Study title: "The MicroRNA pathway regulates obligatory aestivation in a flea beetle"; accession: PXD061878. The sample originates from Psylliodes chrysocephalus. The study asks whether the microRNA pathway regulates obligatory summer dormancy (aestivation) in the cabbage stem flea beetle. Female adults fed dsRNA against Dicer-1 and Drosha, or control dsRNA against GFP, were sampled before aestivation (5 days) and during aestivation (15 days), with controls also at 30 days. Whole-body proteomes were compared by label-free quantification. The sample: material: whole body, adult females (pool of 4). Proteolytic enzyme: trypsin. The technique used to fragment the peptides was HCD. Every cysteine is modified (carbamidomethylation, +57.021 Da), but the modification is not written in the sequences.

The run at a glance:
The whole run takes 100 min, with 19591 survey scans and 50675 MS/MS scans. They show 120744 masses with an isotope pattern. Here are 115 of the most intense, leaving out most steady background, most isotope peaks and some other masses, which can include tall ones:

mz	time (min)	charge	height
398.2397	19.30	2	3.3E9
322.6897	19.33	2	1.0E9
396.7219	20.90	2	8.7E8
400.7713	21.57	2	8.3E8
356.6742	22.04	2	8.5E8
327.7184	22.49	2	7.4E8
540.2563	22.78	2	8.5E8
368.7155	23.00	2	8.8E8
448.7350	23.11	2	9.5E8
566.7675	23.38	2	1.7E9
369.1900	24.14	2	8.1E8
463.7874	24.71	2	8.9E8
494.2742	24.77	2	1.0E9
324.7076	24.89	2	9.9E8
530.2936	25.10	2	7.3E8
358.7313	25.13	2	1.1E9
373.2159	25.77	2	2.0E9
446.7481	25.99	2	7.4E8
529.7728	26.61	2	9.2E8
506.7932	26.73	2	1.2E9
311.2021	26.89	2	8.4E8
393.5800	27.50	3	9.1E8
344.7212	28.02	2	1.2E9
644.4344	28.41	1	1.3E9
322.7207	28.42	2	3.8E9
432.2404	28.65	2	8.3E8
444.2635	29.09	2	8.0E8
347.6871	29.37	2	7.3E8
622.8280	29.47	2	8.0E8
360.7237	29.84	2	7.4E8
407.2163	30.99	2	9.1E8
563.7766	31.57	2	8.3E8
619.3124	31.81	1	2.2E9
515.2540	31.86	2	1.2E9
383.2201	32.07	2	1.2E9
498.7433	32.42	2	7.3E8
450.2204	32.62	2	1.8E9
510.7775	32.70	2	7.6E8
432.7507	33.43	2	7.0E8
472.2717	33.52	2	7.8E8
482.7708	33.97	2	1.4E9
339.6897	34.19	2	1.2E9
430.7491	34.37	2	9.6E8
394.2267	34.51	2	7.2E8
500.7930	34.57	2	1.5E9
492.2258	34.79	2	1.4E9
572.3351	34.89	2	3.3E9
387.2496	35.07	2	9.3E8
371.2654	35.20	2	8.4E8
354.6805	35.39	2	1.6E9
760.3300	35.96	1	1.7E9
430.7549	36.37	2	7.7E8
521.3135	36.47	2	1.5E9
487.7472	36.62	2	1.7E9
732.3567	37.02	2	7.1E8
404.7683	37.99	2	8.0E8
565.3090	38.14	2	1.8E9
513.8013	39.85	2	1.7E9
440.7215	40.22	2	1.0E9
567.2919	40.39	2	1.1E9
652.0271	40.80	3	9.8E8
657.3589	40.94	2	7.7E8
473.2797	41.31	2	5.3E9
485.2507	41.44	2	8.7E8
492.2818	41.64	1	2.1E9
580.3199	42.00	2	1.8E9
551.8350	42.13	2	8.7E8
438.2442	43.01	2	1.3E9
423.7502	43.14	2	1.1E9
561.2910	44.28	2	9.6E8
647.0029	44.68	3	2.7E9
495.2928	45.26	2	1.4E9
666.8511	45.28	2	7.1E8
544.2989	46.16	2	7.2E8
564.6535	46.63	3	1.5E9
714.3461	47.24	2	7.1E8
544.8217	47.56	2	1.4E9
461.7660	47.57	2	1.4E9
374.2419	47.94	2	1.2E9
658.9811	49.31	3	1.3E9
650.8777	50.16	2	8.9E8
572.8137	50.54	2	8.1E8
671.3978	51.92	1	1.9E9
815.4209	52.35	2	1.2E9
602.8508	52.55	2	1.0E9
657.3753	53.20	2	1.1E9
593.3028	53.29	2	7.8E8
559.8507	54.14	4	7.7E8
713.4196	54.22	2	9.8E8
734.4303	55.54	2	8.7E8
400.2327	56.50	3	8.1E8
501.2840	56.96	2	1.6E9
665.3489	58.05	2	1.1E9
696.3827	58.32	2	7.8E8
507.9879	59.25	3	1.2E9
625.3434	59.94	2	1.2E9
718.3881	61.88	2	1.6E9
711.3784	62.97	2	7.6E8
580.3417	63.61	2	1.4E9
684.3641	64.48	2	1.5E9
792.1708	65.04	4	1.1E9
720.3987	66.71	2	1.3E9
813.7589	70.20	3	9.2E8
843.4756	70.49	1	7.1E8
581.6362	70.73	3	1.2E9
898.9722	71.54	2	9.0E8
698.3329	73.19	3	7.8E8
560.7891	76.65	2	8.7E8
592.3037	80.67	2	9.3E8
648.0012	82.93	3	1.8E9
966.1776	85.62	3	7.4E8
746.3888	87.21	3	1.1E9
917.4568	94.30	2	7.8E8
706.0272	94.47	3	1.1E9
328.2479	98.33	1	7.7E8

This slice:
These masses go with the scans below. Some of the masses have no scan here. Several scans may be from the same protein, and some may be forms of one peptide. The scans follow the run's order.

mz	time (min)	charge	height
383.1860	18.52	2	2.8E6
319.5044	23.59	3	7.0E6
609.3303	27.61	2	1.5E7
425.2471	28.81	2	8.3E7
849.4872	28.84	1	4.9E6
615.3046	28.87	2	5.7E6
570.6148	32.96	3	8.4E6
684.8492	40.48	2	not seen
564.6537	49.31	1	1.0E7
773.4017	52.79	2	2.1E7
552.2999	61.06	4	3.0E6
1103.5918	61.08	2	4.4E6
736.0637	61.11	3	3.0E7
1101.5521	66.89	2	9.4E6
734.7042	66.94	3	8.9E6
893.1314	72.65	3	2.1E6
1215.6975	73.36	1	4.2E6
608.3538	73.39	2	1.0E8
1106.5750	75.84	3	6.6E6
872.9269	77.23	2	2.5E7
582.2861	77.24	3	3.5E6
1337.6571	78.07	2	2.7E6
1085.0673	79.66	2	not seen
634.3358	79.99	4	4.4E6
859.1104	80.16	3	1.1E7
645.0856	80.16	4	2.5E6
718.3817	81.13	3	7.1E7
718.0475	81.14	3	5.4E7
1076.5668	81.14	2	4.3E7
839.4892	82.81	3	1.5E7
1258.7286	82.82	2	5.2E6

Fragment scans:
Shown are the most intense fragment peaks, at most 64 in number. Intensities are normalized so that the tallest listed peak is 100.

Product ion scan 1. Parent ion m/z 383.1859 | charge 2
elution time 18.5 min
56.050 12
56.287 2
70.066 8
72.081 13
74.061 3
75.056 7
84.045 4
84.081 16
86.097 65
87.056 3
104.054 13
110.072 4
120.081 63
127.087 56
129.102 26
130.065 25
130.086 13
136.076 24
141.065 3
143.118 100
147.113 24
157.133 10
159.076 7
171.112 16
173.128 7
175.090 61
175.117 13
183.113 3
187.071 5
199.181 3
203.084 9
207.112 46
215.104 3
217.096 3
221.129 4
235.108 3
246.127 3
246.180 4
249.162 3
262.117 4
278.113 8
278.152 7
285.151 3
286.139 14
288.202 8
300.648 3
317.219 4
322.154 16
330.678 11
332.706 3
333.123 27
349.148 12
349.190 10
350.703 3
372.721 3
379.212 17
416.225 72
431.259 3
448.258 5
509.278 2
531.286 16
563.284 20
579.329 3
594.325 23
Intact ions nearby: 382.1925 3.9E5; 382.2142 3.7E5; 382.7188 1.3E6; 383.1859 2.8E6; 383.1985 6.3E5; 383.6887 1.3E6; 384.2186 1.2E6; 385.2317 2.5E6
Top candidate: AMDVAMK (confident, 98%)
Matched peaks: 175.090 a2 | 129.102 y1-H2O | 147.113 y1 | 563.284 y5 | 84.081 Imm-K-NH3 | 72.081 Imm-V | 104.054 Imm-M | 130.086 y1-NH3 | 349.190 y3 | 203.084 b2 | 278.152 y2 | 448.258 y4

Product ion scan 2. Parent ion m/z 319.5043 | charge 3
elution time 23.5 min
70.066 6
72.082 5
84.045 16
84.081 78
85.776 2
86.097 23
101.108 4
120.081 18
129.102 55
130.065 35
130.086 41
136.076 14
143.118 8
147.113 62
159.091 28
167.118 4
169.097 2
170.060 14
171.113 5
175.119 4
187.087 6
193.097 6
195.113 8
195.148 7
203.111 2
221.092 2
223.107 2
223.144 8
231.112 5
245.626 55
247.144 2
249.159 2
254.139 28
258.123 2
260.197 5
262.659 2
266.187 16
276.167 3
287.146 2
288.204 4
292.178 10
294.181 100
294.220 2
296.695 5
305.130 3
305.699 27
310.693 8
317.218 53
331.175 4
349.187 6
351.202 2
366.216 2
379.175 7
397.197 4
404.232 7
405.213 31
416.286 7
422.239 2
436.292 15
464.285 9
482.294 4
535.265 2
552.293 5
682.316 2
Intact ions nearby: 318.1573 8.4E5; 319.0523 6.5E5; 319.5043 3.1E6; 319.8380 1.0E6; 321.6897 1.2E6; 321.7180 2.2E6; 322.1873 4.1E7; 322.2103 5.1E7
Top candidate: KGYWQFK (confident, 99%)
Matched peaks: 294.181 y2 | 84.081 Imm-K-NH3 | 147.113 y1 | 129.102 y1-H2O | 130.086 y1-NH3 | 405.213 y3-NH3 | 159.091 Imm-W | 120.081 Imm-F | 84.045 Imm-Q-NH3 | 136.076 Imm-Y | 404.232 y3-H2O | 349.187 b3 | 101.108 a1 | 331.175 b3-H2O | 203.111 y3-NH3++ | 422.239 y3 | 169.097 b2-NH3 | 535.265 b4

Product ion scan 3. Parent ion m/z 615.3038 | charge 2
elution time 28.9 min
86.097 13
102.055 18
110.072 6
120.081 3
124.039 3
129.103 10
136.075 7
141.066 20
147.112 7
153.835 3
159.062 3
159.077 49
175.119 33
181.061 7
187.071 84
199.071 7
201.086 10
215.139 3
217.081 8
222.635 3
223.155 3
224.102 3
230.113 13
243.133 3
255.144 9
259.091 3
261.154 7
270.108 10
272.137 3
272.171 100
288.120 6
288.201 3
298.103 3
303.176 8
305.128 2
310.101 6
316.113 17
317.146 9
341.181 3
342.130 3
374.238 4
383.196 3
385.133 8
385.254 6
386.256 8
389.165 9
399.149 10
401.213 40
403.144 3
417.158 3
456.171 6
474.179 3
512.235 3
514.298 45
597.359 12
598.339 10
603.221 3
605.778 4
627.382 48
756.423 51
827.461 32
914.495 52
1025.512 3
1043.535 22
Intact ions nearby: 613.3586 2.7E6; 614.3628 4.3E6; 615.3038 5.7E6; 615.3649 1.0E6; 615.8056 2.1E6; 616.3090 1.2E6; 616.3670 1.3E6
Top candidate: GEESAELLEPR (confident, 99%)
Matched peaks: 272.171 y2 | 187.071 b2 | 914.495 y8 | 756.423 y6 | 159.077 a2 | 627.382 y5 | 514.298 y4 | 401.213 y3 | 175.119 y1 | 827.461 y7 | 1043.535 y9 | 102.055 Imm-E | 316.113 b3 | 86.097 Imm-L/I | 201.086 internal AE | 255.144 y2-NH3 | 385.133 b4-H2O | 217.081 internal ES | 199.071 internal ES-H2O | 288.120 a3 | 456.171 b5-H2O | 403.144 b4 | 603.221 b6 | 474.179 b5 | 298.103 b3-H2O | 243.133 internal EL | 215.139 internal EL-CO | 259.091 internal EE | 417.158 internal EESA

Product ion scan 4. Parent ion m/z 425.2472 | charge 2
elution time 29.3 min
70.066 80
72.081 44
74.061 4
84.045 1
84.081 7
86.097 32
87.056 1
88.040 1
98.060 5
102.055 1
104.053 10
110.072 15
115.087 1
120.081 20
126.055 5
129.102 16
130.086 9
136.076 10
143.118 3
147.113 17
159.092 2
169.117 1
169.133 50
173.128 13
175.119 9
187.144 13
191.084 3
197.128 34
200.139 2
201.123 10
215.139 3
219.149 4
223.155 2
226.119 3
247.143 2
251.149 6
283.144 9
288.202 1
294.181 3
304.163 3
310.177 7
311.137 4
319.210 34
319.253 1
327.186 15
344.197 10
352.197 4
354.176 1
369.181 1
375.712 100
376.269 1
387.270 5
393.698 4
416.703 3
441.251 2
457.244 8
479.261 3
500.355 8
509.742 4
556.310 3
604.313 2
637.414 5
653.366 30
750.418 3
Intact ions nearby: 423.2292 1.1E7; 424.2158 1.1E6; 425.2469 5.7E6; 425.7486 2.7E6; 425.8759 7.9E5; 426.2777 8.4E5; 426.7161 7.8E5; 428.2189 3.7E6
Top candidate: VPPVFYK (confident, 99%)
Matched peaks: 375.712 y6++ | 70.066 Imm-P | 169.133 a2 | 72.081 Imm-V | 197.128 b2 | 653.366 y5 | 120.081 Imm-F | 147.113 y1 | 129.102 y1-H2O | 327.186 y5++ | 136.076 Imm-Y | 344.197 internal PVF | 130.086 y1-NH3 | 283.144 internal FY-CO | 457.244 y3 | 84.081 Imm-K-NH3 | 310.177 y2 | 311.137 internal FY | 219.149 internal VF-CO | 750.418 y6 | 556.310 y4 | 294.181 b3 | 604.313 internal PPVFY | 441.251 internal PPVF | 247.143 internal VF

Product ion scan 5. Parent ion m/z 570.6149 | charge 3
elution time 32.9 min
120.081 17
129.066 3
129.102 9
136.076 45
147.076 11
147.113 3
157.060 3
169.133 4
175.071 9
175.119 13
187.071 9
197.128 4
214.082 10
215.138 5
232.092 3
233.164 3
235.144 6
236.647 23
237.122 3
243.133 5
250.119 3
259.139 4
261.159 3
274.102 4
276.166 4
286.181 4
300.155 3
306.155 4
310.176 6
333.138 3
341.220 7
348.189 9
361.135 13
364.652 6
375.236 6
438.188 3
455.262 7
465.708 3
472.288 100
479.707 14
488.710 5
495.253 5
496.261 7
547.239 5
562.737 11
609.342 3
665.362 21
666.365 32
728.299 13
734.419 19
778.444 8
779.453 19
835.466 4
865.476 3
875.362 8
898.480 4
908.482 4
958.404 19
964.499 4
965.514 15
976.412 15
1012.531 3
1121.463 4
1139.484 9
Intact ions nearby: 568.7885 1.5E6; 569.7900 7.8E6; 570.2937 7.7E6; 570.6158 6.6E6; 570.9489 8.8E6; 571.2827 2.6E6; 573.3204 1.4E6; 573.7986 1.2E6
Top candidate: PAHYSGDFTYVPVTR (confident, 99%)
Matched peaks: 472.288 y4 | 136.076 Imm-Y | 236.647 y4++ | 958.404 b9-H2O | 734.419 y6 | 120.081 Imm-F | 976.412 b9 | 965.514 y8-NH3 | 479.707 b9-H2O++ | 175.119 y1 | 728.299 b7 | 1139.484 b10 | 875.362 b8 | 455.262 y4-NH3 | 375.236 y3 | 364.652 b7++ | 488.710 b9++ | 197.128 internal VP | 276.166 y2 | 306.155 b3 | 1121.463 b10-H2O | 835.466 y7 | 286.181 y5++ | 169.133 internal VP-CO | 259.139 y2-NH3 | 438.188 b8++

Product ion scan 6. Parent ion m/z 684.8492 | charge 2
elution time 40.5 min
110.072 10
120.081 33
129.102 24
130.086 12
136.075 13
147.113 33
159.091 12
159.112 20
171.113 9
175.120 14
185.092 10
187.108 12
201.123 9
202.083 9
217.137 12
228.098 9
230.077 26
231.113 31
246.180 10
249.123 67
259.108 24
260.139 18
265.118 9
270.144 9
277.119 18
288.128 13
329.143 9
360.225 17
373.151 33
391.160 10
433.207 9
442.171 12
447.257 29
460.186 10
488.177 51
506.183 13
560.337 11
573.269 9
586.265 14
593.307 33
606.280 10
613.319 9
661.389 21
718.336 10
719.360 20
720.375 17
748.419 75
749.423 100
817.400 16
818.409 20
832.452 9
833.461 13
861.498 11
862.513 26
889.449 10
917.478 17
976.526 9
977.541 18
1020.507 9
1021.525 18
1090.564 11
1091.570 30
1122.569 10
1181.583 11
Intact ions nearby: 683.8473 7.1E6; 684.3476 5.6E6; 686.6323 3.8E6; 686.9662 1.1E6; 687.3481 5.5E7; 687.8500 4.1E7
Top candidate: EFNDISTLSNVK picked at isotope +2 (confident, 99%)
Matched peaks: 749.423 y7 13C | 748.419 y7 | 249.123 a2 | 488.177 b4-H2O | 147.113 y1 | 373.151 b3-H2O | 120.081 Imm-F | 1091.570 y10 13C | 447.257 y4 | 259.108 b2-H2O | 129.102 y1-H2O | 661.389 y6 | 277.119 b2 | 360.225 y3 | 506.183 b4 | 130.086 y1-NH3 | 1090.564 y10 | 560.337 y5 | 861.498 y8 | 391.160 b3 | 246.180 y2 | 976.526 y9

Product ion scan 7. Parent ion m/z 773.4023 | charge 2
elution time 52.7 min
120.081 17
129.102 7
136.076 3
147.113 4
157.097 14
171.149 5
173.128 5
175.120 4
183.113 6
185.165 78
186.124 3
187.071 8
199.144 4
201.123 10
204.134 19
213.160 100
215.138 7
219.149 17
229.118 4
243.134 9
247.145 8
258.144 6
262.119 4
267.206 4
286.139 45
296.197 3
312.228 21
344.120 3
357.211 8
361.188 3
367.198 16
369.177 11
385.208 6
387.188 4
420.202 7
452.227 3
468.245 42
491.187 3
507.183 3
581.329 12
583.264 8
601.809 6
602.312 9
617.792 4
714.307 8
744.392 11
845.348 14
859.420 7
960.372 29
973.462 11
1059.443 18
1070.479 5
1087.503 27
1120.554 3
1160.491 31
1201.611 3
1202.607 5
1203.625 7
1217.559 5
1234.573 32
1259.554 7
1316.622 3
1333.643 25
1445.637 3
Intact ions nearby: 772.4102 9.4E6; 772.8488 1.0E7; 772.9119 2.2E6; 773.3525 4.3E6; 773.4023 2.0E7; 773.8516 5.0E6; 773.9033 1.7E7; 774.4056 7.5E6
Top candidate: IVVFNNDYITYGK (confident, 99%)
Matched peaks: 213.160 b2 | 185.165 a2 | 468.245 y4 | 1234.573 y10 | 1087.503 y9 | 1333.643 y11 | 312.228 b3 | 204.134 y2 | 219.149 internal VF-CO | 120.081 Imm-F | 367.198 y3 | 581.329 y5 | 973.462 y8 | 744.392 y6 | 247.145 internal VF | 859.420 y7 | 215.138 internal IT | 129.102 y1-H2O | 1070.479 y9-NH3 | 171.149 internal VV-CO | 199.144 internal VV | 147.113 y1 | 262.119 internal FN | 617.792 y10++ | 507.183 internal NNDY | 136.076 Imm-Y | 491.187 internal FNND | 344.120 internal NND | 1316.622 y11-NH3 | 186.124 y2-H2O | 361.188 internal VFN

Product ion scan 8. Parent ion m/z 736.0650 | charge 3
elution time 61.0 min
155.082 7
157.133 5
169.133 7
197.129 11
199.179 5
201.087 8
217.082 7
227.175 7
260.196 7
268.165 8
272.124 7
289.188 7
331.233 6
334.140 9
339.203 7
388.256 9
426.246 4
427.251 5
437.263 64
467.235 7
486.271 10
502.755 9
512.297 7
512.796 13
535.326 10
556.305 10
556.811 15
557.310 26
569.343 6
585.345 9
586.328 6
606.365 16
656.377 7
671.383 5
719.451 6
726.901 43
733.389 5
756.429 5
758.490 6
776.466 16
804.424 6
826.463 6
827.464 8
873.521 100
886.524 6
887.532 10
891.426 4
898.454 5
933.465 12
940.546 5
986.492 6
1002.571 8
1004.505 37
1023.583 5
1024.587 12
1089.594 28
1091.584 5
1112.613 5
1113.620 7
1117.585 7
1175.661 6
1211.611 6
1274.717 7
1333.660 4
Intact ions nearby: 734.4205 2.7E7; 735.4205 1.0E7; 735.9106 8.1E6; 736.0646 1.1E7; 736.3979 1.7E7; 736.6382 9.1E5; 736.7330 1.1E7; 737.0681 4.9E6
Top candidate: IKDQTFAEAISEPGLAFVAAK (confident, 99%)
Matched peaks: 873.521 y9 | 437.263 y9++ | 1004.505 b9 | 1089.594 y11 | 776.466 y8 | 606.365 y6 | 933.465 b8 | 486.271 internal PGLAF | 535.326 y5 | 388.256 y4 | 502.755 b9++ | 1002.571 y10 | 268.165 y5++ | 201.087 internal AE | 289.188 y3 | 467.235 b8++ | 339.203 b3-H2O | 272.124 internal AEA | 217.082 internal SE | 1117.585 b10 | 155.082 internal PG | 586.328 b5 | 986.492 b9-H2O | 719.451 y7 | 804.424 b7 | 733.389 b6 | 1333.660 b12

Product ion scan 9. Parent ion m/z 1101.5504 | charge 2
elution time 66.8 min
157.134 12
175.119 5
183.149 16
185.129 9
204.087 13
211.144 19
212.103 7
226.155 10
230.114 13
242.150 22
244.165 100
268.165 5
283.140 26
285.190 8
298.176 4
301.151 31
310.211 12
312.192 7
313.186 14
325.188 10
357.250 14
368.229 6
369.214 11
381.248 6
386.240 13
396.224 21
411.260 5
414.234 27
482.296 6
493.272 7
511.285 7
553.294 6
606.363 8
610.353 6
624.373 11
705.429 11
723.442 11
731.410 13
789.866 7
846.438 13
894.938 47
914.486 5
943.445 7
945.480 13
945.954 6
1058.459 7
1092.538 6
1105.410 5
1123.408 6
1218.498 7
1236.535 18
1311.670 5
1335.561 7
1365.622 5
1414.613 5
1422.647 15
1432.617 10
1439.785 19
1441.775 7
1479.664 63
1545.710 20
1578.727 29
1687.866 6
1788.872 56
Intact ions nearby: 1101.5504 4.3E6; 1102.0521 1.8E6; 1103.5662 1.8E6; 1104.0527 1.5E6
Top candidate: AIGATPIVGGECMVDCTLIPK (confident, 99%)
Matched peaks: 244.165 y2 | 1479.664 y13 | 1788.872 y16 | 894.938 y16++ | 1578.727 y14 | 414.234 b5 | 242.150 b3 | 396.224 b5-H2O | 211.144 internal PI | 183.149 internal PI-CO | 1422.647 y12 | 313.186 b4 | 357.250 y3 | 731.410 y6 | 230.114 internal GAT | 846.438 y7 | 386.240 a5 | 157.134 a2 | 310.211 internal PIV | 705.429 b8-H2O | 723.442 b8 | 624.373 b7 | 226.155 y2-H2O | 185.129 b2 | 285.190 a4 | 606.363 b7-H2O | 312.192 internal TPI | 789.866 y14++ | 212.103 internal GAT-H2O | 511.285 b6 | 493.272 b6-H2O | 553.294 internal PIVGGE | 1092.538 prec-H2O++ | 1365.622 y11 | 411.260 internal TPIV

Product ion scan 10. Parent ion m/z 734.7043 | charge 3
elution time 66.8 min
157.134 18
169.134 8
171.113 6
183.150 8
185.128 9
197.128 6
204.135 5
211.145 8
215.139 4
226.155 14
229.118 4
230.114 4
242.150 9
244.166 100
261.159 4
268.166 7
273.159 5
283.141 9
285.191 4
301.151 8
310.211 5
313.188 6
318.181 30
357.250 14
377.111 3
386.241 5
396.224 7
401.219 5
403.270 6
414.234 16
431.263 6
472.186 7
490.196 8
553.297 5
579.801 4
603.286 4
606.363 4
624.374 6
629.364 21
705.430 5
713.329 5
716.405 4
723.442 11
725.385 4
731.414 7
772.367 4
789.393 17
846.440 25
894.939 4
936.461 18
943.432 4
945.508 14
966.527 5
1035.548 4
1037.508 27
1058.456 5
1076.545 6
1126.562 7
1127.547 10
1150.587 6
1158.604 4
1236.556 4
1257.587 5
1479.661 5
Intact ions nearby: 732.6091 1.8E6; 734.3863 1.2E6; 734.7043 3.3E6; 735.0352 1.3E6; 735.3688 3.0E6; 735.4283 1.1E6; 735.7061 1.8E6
The same neutral mass as scan 9, at another charge and at about the same time. The peaks in common include that scan's b7, b8, y2, y3, y6, y7, y13 and y16++.
Top candidate: AIGATPIVGGECMVDCTLIPK (confident, 99%)
Matched peaks: 244.166 y2 | 846.440 y7 | 157.134 a2 | 936.461 y17-H2O++ | 414.234 b5 | 226.155 y2-H2O | 357.250 y3 | 945.508 y8 | 723.442 b8 | 242.150 b3 | 185.128 b2 | 490.196 internal DCTL | 183.150 internal PI-CO | 211.145 internal PI | 1126.562 b12 | 396.224 b5-H2O | 731.414 y6 | 197.128 internal TL-H2O | 1076.545 y9 | 624.374 b7 | 313.188 b4 | 171.113 internal IG | 310.211 internal PIV | 705.430 b8-H2O | 386.241 a5 | 1257.587 b13 | 553.297 internal PIVGGE | 1479.661 y13 | 966.527 b11 | 230.114 internal GAT | 606.363 b7-H2O | 215.139 internal TL | 894.939 y16++ | 285.191 a4 | 377.111 internal DCT

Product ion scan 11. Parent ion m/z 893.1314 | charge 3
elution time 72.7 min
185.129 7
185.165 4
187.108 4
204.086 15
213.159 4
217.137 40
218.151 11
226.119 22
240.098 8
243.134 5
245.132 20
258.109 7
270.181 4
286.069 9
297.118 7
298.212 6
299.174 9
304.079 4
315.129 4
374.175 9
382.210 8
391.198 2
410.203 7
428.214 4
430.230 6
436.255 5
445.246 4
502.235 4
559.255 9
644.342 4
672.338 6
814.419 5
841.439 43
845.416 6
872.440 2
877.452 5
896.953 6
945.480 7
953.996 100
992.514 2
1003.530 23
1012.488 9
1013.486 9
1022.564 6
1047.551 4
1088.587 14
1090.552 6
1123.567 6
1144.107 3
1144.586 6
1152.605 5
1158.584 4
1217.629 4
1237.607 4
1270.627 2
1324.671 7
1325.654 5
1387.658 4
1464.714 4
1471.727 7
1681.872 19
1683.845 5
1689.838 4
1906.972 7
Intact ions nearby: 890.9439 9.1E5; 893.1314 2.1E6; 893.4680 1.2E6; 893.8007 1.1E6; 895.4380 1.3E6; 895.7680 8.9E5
Top candidate: MIEQGLVPQPIFSFYLNRNPDAK (confident, 99%)
Matched peaks: 953.996 y16++ | 841.439 y14++ | 217.137 a2 | 1003.530 y17++ | 226.119 internal PQ | 245.132 b2 | 1681.872 y14 | 1088.587 y19++ | 218.151 y2 | 299.174 internal QGL | 374.175 b3 | 559.255 b5 | 240.098 internal EQ-H2O | 297.118 internal EQG-H2O | 1471.727 y12 | 258.109 internal EQ | 1324.671 y11 | 945.480 y16-NH3++ | 1906.972 y16 | 430.230 y4 | 672.338 b6 | 896.953 y15-NH3++ | 436.255 internal PQPI | 243.134 internal IE | 814.419 y7 | 1152.605 y20++ | 445.246 internal PIFS | 428.214 internal IEQG | 644.342 a6 | 502.235 b4 | 270.181 internal GLV | 213.159 internal LV | 315.129 internal EQG | 185.165 internal LV-CO | 1144.107 y20-NH3++ | 391.198 internal YLN

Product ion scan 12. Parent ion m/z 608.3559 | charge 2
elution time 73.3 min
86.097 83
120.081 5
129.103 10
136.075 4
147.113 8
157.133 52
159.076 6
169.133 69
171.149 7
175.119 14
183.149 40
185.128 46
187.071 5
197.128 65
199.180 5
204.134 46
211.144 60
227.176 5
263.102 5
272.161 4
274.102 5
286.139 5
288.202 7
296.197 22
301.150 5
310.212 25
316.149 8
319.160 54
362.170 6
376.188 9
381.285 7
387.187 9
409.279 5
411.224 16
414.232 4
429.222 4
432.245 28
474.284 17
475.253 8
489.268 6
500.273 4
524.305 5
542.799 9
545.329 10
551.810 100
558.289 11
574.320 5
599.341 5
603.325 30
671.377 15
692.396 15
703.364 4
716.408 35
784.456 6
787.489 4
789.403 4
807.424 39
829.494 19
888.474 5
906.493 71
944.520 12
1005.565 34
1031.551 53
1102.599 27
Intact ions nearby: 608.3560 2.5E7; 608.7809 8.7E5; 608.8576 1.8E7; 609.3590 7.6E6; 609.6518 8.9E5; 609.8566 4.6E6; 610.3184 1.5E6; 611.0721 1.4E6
Top candidate: LPVVDFILN(+0.98)GK (confident, 99%)
Matched peaks: 551.810 y10++ | 86.097 Imm-L/I | 906.493 y8 | 169.133 internal PV-CO | 197.128 internal PV | 211.144 b2 | 319.160 y3 | 204.134 y2 | 183.149 a2 | 807.424 y7 | 1005.565 y9 | 432.245 y4 | 310.212 b3 | 296.197 internal PVV | 411.224 internal PVVD | 692.396 y6 | 671.377 b6 | 558.289 internal PVVDF | 545.329 y5 | 129.103 y1-H2O | 376.188 internal DFI | 147.113 y1 | 475.253 internal VDFI | 381.285 a4 | 784.456 b7 | 489.268 internal DFIL | 362.170 internal VDF | 524.305 b5 | 199.180 internal IL-CO | 409.279 b4 | 888.474 y8-H2O | 286.139 internal LN(+0.98)G | 120.081 Imm-F | 301.150 y3-H2O | 599.341 prec-H2O++ | 227.176 internal IL | 263.102 internal DF | 414.232 y4-H2O

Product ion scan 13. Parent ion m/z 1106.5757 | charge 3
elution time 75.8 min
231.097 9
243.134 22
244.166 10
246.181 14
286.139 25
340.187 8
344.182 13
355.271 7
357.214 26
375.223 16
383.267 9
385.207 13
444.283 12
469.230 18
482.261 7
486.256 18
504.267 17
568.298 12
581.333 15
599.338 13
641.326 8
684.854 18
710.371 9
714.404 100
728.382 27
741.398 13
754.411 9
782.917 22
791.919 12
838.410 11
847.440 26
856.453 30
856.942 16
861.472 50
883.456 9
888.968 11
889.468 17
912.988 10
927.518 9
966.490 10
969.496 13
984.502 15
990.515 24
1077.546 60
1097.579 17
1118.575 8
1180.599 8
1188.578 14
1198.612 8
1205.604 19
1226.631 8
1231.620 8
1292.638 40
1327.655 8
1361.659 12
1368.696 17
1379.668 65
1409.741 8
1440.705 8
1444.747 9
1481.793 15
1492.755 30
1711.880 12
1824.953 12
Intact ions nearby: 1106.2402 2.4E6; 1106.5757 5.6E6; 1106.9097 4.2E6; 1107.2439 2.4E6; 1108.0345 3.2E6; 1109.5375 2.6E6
Top candidate: no confident match

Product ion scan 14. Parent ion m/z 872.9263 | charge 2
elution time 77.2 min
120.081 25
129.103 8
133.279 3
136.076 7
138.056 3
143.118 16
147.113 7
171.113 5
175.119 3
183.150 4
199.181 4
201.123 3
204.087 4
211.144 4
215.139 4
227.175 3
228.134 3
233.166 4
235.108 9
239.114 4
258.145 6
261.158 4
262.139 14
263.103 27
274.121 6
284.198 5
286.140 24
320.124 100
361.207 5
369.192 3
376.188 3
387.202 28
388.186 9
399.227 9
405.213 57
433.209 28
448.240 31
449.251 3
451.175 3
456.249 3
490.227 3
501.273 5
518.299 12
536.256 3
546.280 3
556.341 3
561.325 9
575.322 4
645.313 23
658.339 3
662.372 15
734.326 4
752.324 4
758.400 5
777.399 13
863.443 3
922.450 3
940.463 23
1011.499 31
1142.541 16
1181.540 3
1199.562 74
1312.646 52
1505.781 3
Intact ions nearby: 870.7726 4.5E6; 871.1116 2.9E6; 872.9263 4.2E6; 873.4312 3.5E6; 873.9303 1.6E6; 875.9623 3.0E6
Top candidate: FDGILGMAYDTISVDK (confident, 99%)
Matched peaks: 320.124 b3 | 1199.562 y11 | 405.213 a4 | 1312.646 y12 | 1011.499 y9 | 448.240 y4 | 433.209 b4 | 263.103 b2 | 120.081 Imm-F | 286.140 internal DGI | 940.463 y8 | 1142.541 y10 | 143.118 internal GI-CO | 662.372 y6 | 262.139 y2 | 777.399 y7 | 561.325 y5 | 399.227 internal DGIL | 235.108 a2 | 129.103 y1-H2O | 136.076 Imm-Y | 147.113 y1 | 171.113 internal GI | 284.198 internal GIL | 361.207 y3 | 215.139 internal TI | 199.181 internal IL-CO | 227.175 internal IL | 201.123 internal IS | 922.450 y8-H2O | 1181.540 y11-H2O

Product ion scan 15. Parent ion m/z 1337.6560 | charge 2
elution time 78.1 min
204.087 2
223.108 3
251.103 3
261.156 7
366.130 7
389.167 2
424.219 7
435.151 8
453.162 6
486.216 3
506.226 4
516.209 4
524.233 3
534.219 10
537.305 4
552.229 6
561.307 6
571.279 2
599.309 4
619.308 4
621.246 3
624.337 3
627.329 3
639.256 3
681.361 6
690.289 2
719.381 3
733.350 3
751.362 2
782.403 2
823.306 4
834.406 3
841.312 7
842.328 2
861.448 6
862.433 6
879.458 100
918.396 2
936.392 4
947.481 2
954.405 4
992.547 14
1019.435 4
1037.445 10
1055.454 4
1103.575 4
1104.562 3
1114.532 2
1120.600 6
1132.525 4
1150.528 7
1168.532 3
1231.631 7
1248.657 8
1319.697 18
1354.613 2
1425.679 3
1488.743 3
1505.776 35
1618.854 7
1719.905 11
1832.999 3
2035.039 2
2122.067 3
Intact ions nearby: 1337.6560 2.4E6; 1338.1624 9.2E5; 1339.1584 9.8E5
Top candidate: SYDSVSSDITIWAQQIPTGSLYNK picked at isotope +1 (confident, 99%)
Matched peaks: 879.458 y8 | 1505.776 y13 | 1319.697 y12 | 992.547 y9 | 1719.905 y15 | 534.219 b5-H2O | 1037.445 b10-H2O | 435.151 b4-H2O | 1248.657 y11 | 424.219 y3 | 1150.528 b11-H2O | 1618.854 y14 | 1231.631 y11-NH3 | 841.312 b8 | 261.156 y2 | 366.130 b3 | 862.433 y8-NH3 | 453.162 b4 | 681.361 y6 | 1120.600 y10 | 552.229 b5 | 861.448 y8-H2O | 537.305 y4 | 823.306 b8-H2O | 954.405 b9 | 936.392 b9-H2O | 619.308 internal PTGSLY | 1055.454 b10 | 1103.575 y10-NH3 | 2122.067 y19 | 1488.743 y13-NH3 | 524.233 a5 | 624.337 y5 | 1168.532 b11 | 251.103 b2 | 639.256 b6 | 621.246 b6-H2O | 223.108 a2 | 1832.999 y16 | 1354.613 b12 | 782.403 y7 | 389.167 internal DSVS | 2035.039 y18

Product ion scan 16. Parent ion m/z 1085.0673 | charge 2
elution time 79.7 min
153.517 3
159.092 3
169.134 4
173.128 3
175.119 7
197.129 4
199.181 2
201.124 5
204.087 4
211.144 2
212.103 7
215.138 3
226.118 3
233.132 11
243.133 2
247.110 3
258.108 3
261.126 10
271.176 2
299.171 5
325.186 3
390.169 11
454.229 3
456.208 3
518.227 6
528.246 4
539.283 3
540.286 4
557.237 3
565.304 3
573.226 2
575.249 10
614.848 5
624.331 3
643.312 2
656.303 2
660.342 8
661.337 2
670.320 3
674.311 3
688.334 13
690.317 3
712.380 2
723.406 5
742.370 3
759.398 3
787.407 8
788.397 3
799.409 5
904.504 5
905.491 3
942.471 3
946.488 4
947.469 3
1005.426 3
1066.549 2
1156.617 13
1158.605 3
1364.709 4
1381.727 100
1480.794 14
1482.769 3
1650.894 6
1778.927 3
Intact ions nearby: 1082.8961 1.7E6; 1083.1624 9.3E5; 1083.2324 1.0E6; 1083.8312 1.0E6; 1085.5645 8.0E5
Top candidate: M(+15.99)IEQGLVPQPIFSFYLNR picked at isotope +1 (confident, 99%)
Matched peaks: 1381.727 y11 | 1480.794 y12 | 688.334 b6 | 1156.617 y9 | 233.132 a2 | 390.169 b3 | 261.126 b2 | 575.249 b5 | 787.407 b7 | 660.342 a6 | 175.119 y1 | 1650.894 y14 | 518.227 b4 | 299.171 internal QGL | 723.406 b7-CH4SO | 799.409 y6 | 1364.709 y11-NH3 | 197.129 b2-CH4SO | 946.488 y7 | 226.118 internal PQ | 557.237 b5-H2O | 670.320 b6-H2O | 624.331 b6-CH4SO | 565.304 y4 | 325.186 internal VPQ | 454.229 b4-CH4SO | 215.138 internal IE-CO | 258.108 internal EQ | 211.144 internal PI | 712.380 y5 | 243.133 internal IE

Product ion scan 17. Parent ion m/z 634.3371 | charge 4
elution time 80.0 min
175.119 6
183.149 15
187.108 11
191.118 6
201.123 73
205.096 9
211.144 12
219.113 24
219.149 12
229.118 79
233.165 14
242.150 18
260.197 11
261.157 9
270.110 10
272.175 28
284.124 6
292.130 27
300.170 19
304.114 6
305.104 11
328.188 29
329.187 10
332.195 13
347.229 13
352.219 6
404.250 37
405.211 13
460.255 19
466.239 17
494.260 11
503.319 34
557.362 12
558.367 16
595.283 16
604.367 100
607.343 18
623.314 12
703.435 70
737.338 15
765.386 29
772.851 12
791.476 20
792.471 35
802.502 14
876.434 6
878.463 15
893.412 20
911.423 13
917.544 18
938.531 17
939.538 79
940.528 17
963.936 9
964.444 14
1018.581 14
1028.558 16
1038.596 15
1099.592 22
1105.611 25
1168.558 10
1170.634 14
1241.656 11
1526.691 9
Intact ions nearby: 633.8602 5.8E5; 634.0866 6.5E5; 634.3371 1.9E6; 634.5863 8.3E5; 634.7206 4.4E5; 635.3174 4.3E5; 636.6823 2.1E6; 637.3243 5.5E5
Top candidate: FAIQYGSGSLSGFLSTDVVTVGSLK picked at isotope +1 (confident, 99%)
Matched peaks: 604.367 y6 | 703.435 y7 | 404.250 y4 | 503.319 y5 | 292.130 internal SGF | 1105.611 y11 | 219.113 b2 | 893.412 b9-H2O | 460.255 b4 | 802.502 y8 | 1018.581 y10 | 332.195 b3 | 405.211 internal IQY | 911.423 b9 | 347.229 y3 | 623.314 b5 | 260.197 y2 | 1168.558 b12 | 304.114 internal STD | 352.219 y7++ | 191.118 a2

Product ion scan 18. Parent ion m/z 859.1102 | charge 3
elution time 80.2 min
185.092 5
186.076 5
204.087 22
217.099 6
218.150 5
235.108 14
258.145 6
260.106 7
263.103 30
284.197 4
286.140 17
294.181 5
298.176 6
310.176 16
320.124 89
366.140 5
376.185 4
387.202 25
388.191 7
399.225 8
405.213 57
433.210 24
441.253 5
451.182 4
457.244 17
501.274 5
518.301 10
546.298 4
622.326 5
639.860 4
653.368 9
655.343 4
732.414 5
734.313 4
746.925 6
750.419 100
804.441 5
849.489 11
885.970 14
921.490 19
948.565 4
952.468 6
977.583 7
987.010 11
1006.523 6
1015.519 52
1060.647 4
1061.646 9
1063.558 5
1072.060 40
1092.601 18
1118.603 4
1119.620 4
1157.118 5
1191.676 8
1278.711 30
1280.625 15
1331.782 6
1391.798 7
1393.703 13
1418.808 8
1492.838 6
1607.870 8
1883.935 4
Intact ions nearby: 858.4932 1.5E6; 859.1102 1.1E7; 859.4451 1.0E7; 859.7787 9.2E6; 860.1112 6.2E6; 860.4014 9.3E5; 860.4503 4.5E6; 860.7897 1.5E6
Compared with scan 14, the neutral mass is about 830.47 Da heavier. Shared peaks include scan 14's b2, b3 and b4. Moved by the same mass: scan 14's y1 to 977.583 (y8 here), y2 to 1092.601 (y9 here), y3 to 1191.676 (y10 here), y4 to 1278.711 (y11 here), y5 to 1391.798 (y12 here).
Top candidate: FDGILGMAYDTISVDKVPPVFYK (confident, 99%)
Matched peaks: 750.419 y6 | 320.124 b3 | 405.213 a4 | 1015.519 y18++ | 1072.060 y19++ | 263.103 b2 | 1278.711 y11 | 433.210 b4 | 921.490 y16++ | 1092.601 y9 | 457.244 y3 | 286.140 internal DGI | 310.176 y2 | 885.970 y15++ | 235.108 a2 | 849.489 y7 | 987.010 y17++ | 518.301 a5 | 653.368 y5 | 1191.676 y10 | 1607.870 y14 | 399.225 internal DGIL | 977.583 y8 | 260.106 internal GMA | 1391.798 y12 | 1492.838 y13 | 1006.523 y18-H2O++ | 746.925 y13++ | 441.253 internal PPVF | 804.441 y14++ | 294.181 internal VPP | 1063.558 y19-NH3++ | 1157.118 y21++ | 639.860 y11++ | 451.182 internal AYDT | 284.197 internal GIL | 546.298 b5

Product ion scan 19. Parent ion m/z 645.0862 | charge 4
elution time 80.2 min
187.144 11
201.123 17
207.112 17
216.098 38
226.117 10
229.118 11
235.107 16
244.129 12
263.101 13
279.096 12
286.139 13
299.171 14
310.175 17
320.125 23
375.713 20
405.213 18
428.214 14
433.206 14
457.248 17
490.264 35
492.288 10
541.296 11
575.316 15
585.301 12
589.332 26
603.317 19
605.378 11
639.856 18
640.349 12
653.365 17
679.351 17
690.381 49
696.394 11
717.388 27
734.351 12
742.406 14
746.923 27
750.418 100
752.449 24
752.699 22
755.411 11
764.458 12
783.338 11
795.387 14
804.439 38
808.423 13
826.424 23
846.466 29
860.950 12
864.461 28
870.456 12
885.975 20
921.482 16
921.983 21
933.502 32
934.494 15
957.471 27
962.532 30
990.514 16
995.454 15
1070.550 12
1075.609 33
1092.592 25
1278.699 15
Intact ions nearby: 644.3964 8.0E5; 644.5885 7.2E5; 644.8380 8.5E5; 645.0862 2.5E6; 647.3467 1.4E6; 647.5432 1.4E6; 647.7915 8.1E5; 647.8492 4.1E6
Top candidate: FDGILGMAYDTISVDKVPPVFYK picked at isotope +2 (confident, 99%)
Matched peaks: 750.418 y6 | 804.439 y14++ | 746.923 y13++ | 1092.592 y9 | 320.125 b3 | 921.983 y16++ 13C | 885.975 y15++ | 375.713 y6++ | 603.317 b6 | 639.856 y11++ | 405.213 a4 | 310.175 y2 | 457.248 y3 | 653.365 y5 | 921.482 y16++ | 235.107 a2 | 1278.699 y11 | 575.316 a6 | 433.206 b4 | 263.101 b2 | 286.139 internal DGI | 734.351 b7 | 585.301 b6-H2O | 696.394 y12++

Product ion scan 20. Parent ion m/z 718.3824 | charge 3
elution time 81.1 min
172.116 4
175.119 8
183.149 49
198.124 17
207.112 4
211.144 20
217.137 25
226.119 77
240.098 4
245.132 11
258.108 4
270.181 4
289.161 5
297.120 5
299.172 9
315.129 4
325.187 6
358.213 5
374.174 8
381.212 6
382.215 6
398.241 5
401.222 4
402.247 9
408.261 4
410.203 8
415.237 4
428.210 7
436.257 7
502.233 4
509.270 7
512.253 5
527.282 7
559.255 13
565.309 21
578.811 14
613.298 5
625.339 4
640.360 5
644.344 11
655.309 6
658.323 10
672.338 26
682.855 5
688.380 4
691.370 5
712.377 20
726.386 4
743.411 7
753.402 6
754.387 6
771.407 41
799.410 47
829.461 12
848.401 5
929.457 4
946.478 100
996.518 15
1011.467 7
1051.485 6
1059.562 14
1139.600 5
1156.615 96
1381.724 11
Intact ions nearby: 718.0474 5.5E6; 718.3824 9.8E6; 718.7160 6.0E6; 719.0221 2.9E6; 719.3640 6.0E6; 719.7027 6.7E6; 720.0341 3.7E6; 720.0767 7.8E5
Top candidate: MIEQGLVPQPIFSFYLNR picked at isotope +1 (confident, 99%)
Matched peaks: 946.478 y7 | 1156.615 y9 | 226.119 internal PQ | 183.149 internal PI-CO | 799.410 y6 | 771.407 b7 | 672.338 b6 | 217.137 a2 | 565.309 y4 | 211.144 internal PI | 712.377 y5 | 198.124 internal PQ-CO | 996.518 b9 | 1059.562 y8 | 578.811 y9++ | 559.255 b5 | 644.344 a6 | 1381.724 y11 | 245.132 b2 | 402.247 y3 | 299.172 internal QGL | 175.119 y1 | 374.174 b3 | 743.411 a7 | 436.257 internal PQPI | 754.387 b7-NH3 | 325.187 internal VPQ | 655.309 b6-NH3 | 753.402 b7-H2O | 358.213 internal PIF | 297.120 internal EQG-H2O | 682.855 y11-NH3++ | 398.241 internal QGLV | 289.161 y2 | 691.370 y11++ | 270.181 internal GLV | 240.098 internal EQ-H2O | 502.233 b4 | 258.108 internal EQ | 315.129 internal EQG | 929.457 y7-NH3

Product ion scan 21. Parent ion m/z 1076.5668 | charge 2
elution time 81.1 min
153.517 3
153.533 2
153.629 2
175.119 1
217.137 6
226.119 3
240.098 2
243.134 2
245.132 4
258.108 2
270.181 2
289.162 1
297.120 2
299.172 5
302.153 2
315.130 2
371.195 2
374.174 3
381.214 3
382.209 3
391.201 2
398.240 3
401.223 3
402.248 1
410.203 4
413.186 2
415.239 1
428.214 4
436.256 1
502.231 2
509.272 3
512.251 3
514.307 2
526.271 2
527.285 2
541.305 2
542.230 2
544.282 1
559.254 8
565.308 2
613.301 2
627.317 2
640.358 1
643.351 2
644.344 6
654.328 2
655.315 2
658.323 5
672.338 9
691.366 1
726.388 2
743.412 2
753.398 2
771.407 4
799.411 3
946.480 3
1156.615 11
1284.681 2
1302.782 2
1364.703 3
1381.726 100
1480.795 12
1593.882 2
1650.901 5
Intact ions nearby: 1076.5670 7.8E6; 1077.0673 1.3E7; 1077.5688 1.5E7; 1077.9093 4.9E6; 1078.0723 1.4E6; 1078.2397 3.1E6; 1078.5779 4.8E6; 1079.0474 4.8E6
Against scan 11, this peptide measures about 525.25 Da lighter. Recurring here: scan 11's b2, b3, b4, b5 and b6. Moved by the same mass: scan 11's y7 to 289.162 (y2 here), y11 to 799.411 (y6 here), y12 to 946.480 (y7 here), y14 to 1156.615 (y9 here), y16 to 1381.726 (y11 here).
Top candidate: MIEQGLVPQPIFSFYLNR (confident, 99%)
Matched peaks: 1381.726 y11 | 1480.795 y12 | 1156.615 y9 | 672.338 b6 | 559.254 b5 | 644.344 a6 | 217.137 a2 | 1650.901 y14 | 299.172 internal QGL | 771.407 b7 | 245.132 b2 | 428.214 internal IEQG | 374.174 b3 | 799.411 y6 | 946.480 y7 | 1364.703 y11-NH3 | 226.119 internal PQ | 398.240 internal QGLV | 258.108 internal EQ | 565.308 y4 | 270.181 internal GLV | 240.098 internal EQ-H2O | 297.120 internal EQG-H2O | 315.130 internal EQG | 655.315 b6-NH3 | 654.328 b6-H2O | 502.231 b4 | 1593.882 y13 | 743.412 a7 | 371.195 internal IEQ | 243.134 internal IE | 542.230 b5-NH3 | 1284.681 y10 | 753.398 b7-H2O | 391.201 internal YLN | 175.119 y1 | 436.256 internal PQPI | 289.162 y2 | 691.366 y11++ | 402.248 y3

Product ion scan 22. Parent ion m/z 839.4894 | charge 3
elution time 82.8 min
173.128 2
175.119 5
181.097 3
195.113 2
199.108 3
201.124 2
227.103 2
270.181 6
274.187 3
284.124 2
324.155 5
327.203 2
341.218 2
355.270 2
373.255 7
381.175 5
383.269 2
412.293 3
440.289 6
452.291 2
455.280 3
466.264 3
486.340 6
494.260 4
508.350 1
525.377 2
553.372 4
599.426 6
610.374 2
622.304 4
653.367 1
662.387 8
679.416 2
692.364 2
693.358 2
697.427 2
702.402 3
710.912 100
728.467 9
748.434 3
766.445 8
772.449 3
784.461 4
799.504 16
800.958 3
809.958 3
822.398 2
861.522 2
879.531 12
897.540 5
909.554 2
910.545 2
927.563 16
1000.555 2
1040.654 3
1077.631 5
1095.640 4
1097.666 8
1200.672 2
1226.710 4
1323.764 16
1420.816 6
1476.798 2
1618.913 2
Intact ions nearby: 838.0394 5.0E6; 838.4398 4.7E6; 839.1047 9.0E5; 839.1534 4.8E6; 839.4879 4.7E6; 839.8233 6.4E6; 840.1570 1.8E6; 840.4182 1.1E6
Top candidate: IGVLGLGSSIPTPPEGIQAELIVVR picked at isotope +1 (confident, 99%)
Matched peaks: 710.912 y13++ | 927.563 y8 | 1323.764 y12 | 799.504 y7 | 879.531 b10-H2O | 728.467 y6 | 1097.666 y10 | 766.445 b9-H2O | 662.387 y12++ | 373.255 y3 | 1420.816 y13 | 270.181 b3 | 486.340 y4 | 599.426 y5 | 440.289 b5 | 897.540 b10 | 1077.631 b12-H2O | 324.155 internal PPE | 381.175 internal PPEG | 175.119 y1 | 784.461 b9 | 553.372 b6 | 1095.640 b12 | 1226.710 y11 | 494.260 internal PPEGI | 702.402 y13-NH3++ | 274.187 y2 | 455.280 y8-H2O++ | 199.108 internal PT | 800.958 y15-H2O++ | 412.293 a5 | 181.097 internal PT-H2O | 1040.654 y9 | 809.958 y15++ | 525.377 a6 | 327.203 internal GVLG | 1618.913 y15 | 679.416 b8-H2O | 173.128 internal SI-CO | 195.113 internal PP | 355.270 a4 | 697.427 b8 | 284.124 internal PEG | 201.124 internal SI | 383.269 b4 | 909.554 y8-H2O | 227.103 internal PE | 341.218 internal LGLG

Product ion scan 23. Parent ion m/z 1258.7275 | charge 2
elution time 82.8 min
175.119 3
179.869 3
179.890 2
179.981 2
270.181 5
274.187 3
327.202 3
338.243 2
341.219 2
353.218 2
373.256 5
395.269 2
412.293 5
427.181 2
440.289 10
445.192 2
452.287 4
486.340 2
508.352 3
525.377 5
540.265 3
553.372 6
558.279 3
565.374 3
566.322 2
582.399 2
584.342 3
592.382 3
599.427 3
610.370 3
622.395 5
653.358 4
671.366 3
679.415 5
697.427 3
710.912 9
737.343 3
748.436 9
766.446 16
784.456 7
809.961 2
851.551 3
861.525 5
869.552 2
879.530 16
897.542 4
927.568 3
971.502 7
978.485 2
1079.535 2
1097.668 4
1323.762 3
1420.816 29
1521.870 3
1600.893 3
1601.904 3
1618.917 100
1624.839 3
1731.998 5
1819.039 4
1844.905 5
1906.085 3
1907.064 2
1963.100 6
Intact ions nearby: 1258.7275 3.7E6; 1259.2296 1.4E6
Top candidate: IGVLGLGSSIPTPPEGIQAELIVVR picked at isotope +1 (confident, 99%)
Matched peaks: 1618.917 y15 | 1420.816 y13 | 766.446 b9-H2O | 879.530 b10-H2O | 440.289 b5 | 710.912 y13++ | 784.456 b9 | 553.372 b6 | 1963.100 y19 | 1731.998 y16 | 412.293 a5 | 525.377 a6 | 270.181 b3 | 373.256 y3 | 679.415 b8-H2O | 1819.039 y17 | 897.542 b10 | 1097.668 y10 | 697.427 b8 | 327.202 internal GVLG | 175.119 y1 | 1601.904 y15-NH3 | 1521.870 y14 | 1323.762 y12 | 1600.893 y15-H2O | 927.568 y8 | 274.187 y2 | 599.427 y5 | 592.382 b7-H2O | 809.961 y15++ | 582.399 y5-NH3 | 341.219 internal LGLG | 486.340 y4 | 869.552 a10

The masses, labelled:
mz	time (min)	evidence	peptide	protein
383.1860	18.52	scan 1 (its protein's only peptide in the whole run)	AMDVAMK	Charged multivesicular body protein 1b (A0A9P0CTG3) (rests on one peptide)
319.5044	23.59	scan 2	KGYWQFK	Peptidase A1 domain-containing protein (A0A9P0CCU8)
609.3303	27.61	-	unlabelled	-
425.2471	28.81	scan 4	VPPVFYK	Peptidase A1 domain-containing protein (A0A9P0CCU8)
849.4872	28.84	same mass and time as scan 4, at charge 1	VPPVFYK	Peptidase A1 domain-containing protein (A0A9P0CCU8)
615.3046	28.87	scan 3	GEESAELLEPR	Carboxypeptidase Q (A0A9P0CGI2)
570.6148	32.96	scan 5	PAHYSGDFTYVPVTR	Peptidase A1 domain-containing protein (A0A9P0CCU8)
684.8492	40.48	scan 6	EFNDISTLSNVK picked at isotope +2	Carboxypeptidase Q (A0A9P0CGI2)
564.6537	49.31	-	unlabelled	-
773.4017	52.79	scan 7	IVVFNNDYITYGK	Carboxypeptidase Q (A0A9P0CGI2)
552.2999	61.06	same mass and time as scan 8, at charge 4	IKDQTFAEAISEPGLAFVAAK	Peptidase A1 domain-containing protein (A0A9P0CCU8)
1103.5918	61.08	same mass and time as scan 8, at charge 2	IKDQTFAEAISEPGLAFVAAK	Peptidase A1 domain-containing protein (A0A9P0CCU8)
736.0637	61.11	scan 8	IKDQTFAEAISEPGLAFVAAK	Peptidase A1 domain-containing protein (A0A9P0CCU8)
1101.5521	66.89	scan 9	AIGATPIVGGECMVDCTLIPK	Peptidase A1 domain-containing protein (A0A9P0CCU8)
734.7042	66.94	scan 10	AIGATPIVGGECMVDCTLIPK	Peptidase A1 domain-containing protein (A0A9P0CCU8)
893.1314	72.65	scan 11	MIEQGLVPQPIFSFYLNRNPDAK	Peptidase A1 domain-containing protein (A0A9P0CCU8)
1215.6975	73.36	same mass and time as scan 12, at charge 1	LPVVDFILN(+0.98)GK	Peptidase A1 domain-containing protein (A0A9P0CCU8)
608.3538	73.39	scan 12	LPVVDFILN(+0.98)GK	Peptidase A1 domain-containing protein (A0A9P0CCU8)
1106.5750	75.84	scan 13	unlabelled	-
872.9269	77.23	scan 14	FDGILGMAYDTISVDK	Peptidase A1 domain-containing protein (A0A9P0CCU8)
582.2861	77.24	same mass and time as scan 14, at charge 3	FDGILGMAYDTISVDK	Peptidase A1 domain-containing protein (A0A9P0CCU8)
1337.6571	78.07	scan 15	SYDSVSSDITIWAQQIPTGSLYNK picked at isotope +1	Carboxypeptidase Q (A0A9P0CGI2)
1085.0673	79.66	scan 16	M(+15.99)IEQGLVPQPIFSFYLNR picked at isotope +1	Peptidase A1 domain-containing protein (A0A9P0CCU8)
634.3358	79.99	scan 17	FAIQYGSGSLSGFLSTDVVTVGSLK picked at isotope +1	Peptidase A1 domain-containing protein (A0A9P0CCU8)
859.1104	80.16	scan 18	FDGILGMAYDTISVDKVPPVFYK	Peptidase A1 domain-containing protein (A0A9P0CCU8)
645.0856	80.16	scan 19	FDGILGMAYDTISVDKVPPVFYK picked at isotope +2	Peptidase A1 domain-containing protein (A0A9P0CCU8)
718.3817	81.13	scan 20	MIEQGLVPQPIFSFYLNR picked at isotope +1	Peptidase A1 domain-containing protein (A0A9P0CCU8)
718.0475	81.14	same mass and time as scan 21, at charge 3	MIEQGLVPQPIFSFYLNR	Peptidase A1 domain-containing protein (A0A9P0CCU8)
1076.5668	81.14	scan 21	MIEQGLVPQPIFSFYLNR	Peptidase A1 domain-containing protein (A0A9P0CCU8)
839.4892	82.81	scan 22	IGVLGLGSSIPTPPEGIQAELIVVR picked at isotope +1	Carboxypeptidase Q (A0A9P0CGI2)
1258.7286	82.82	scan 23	IGVLGLGSSIPTPPEGIQAELIVVR picked at isotope +1	Carboxypeptidase Q (A0A9P0CGI2)

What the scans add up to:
- Scans 2, 4, 5, 8, 9, 10, 11, 12, 14, 16, 17, 18, 19, 20 and 21: 11 peptides of Peptidase A1 domain-containing protein (PSYICH_LOCUS2317, A0A9P0CCU8). These scans cover residues 125-216, 228-249 and 289-320 of its 385 residues.
- Scans 3, 6, 7, 15, 22 and 23: 5 peptides of Carboxypeptidase Q (PSYICH_LOCUS3132, A0A9P0CGI2). These scans cover residues 7-17, 21-45, 63-75, 295-318 and 365-376 of its 390 residues.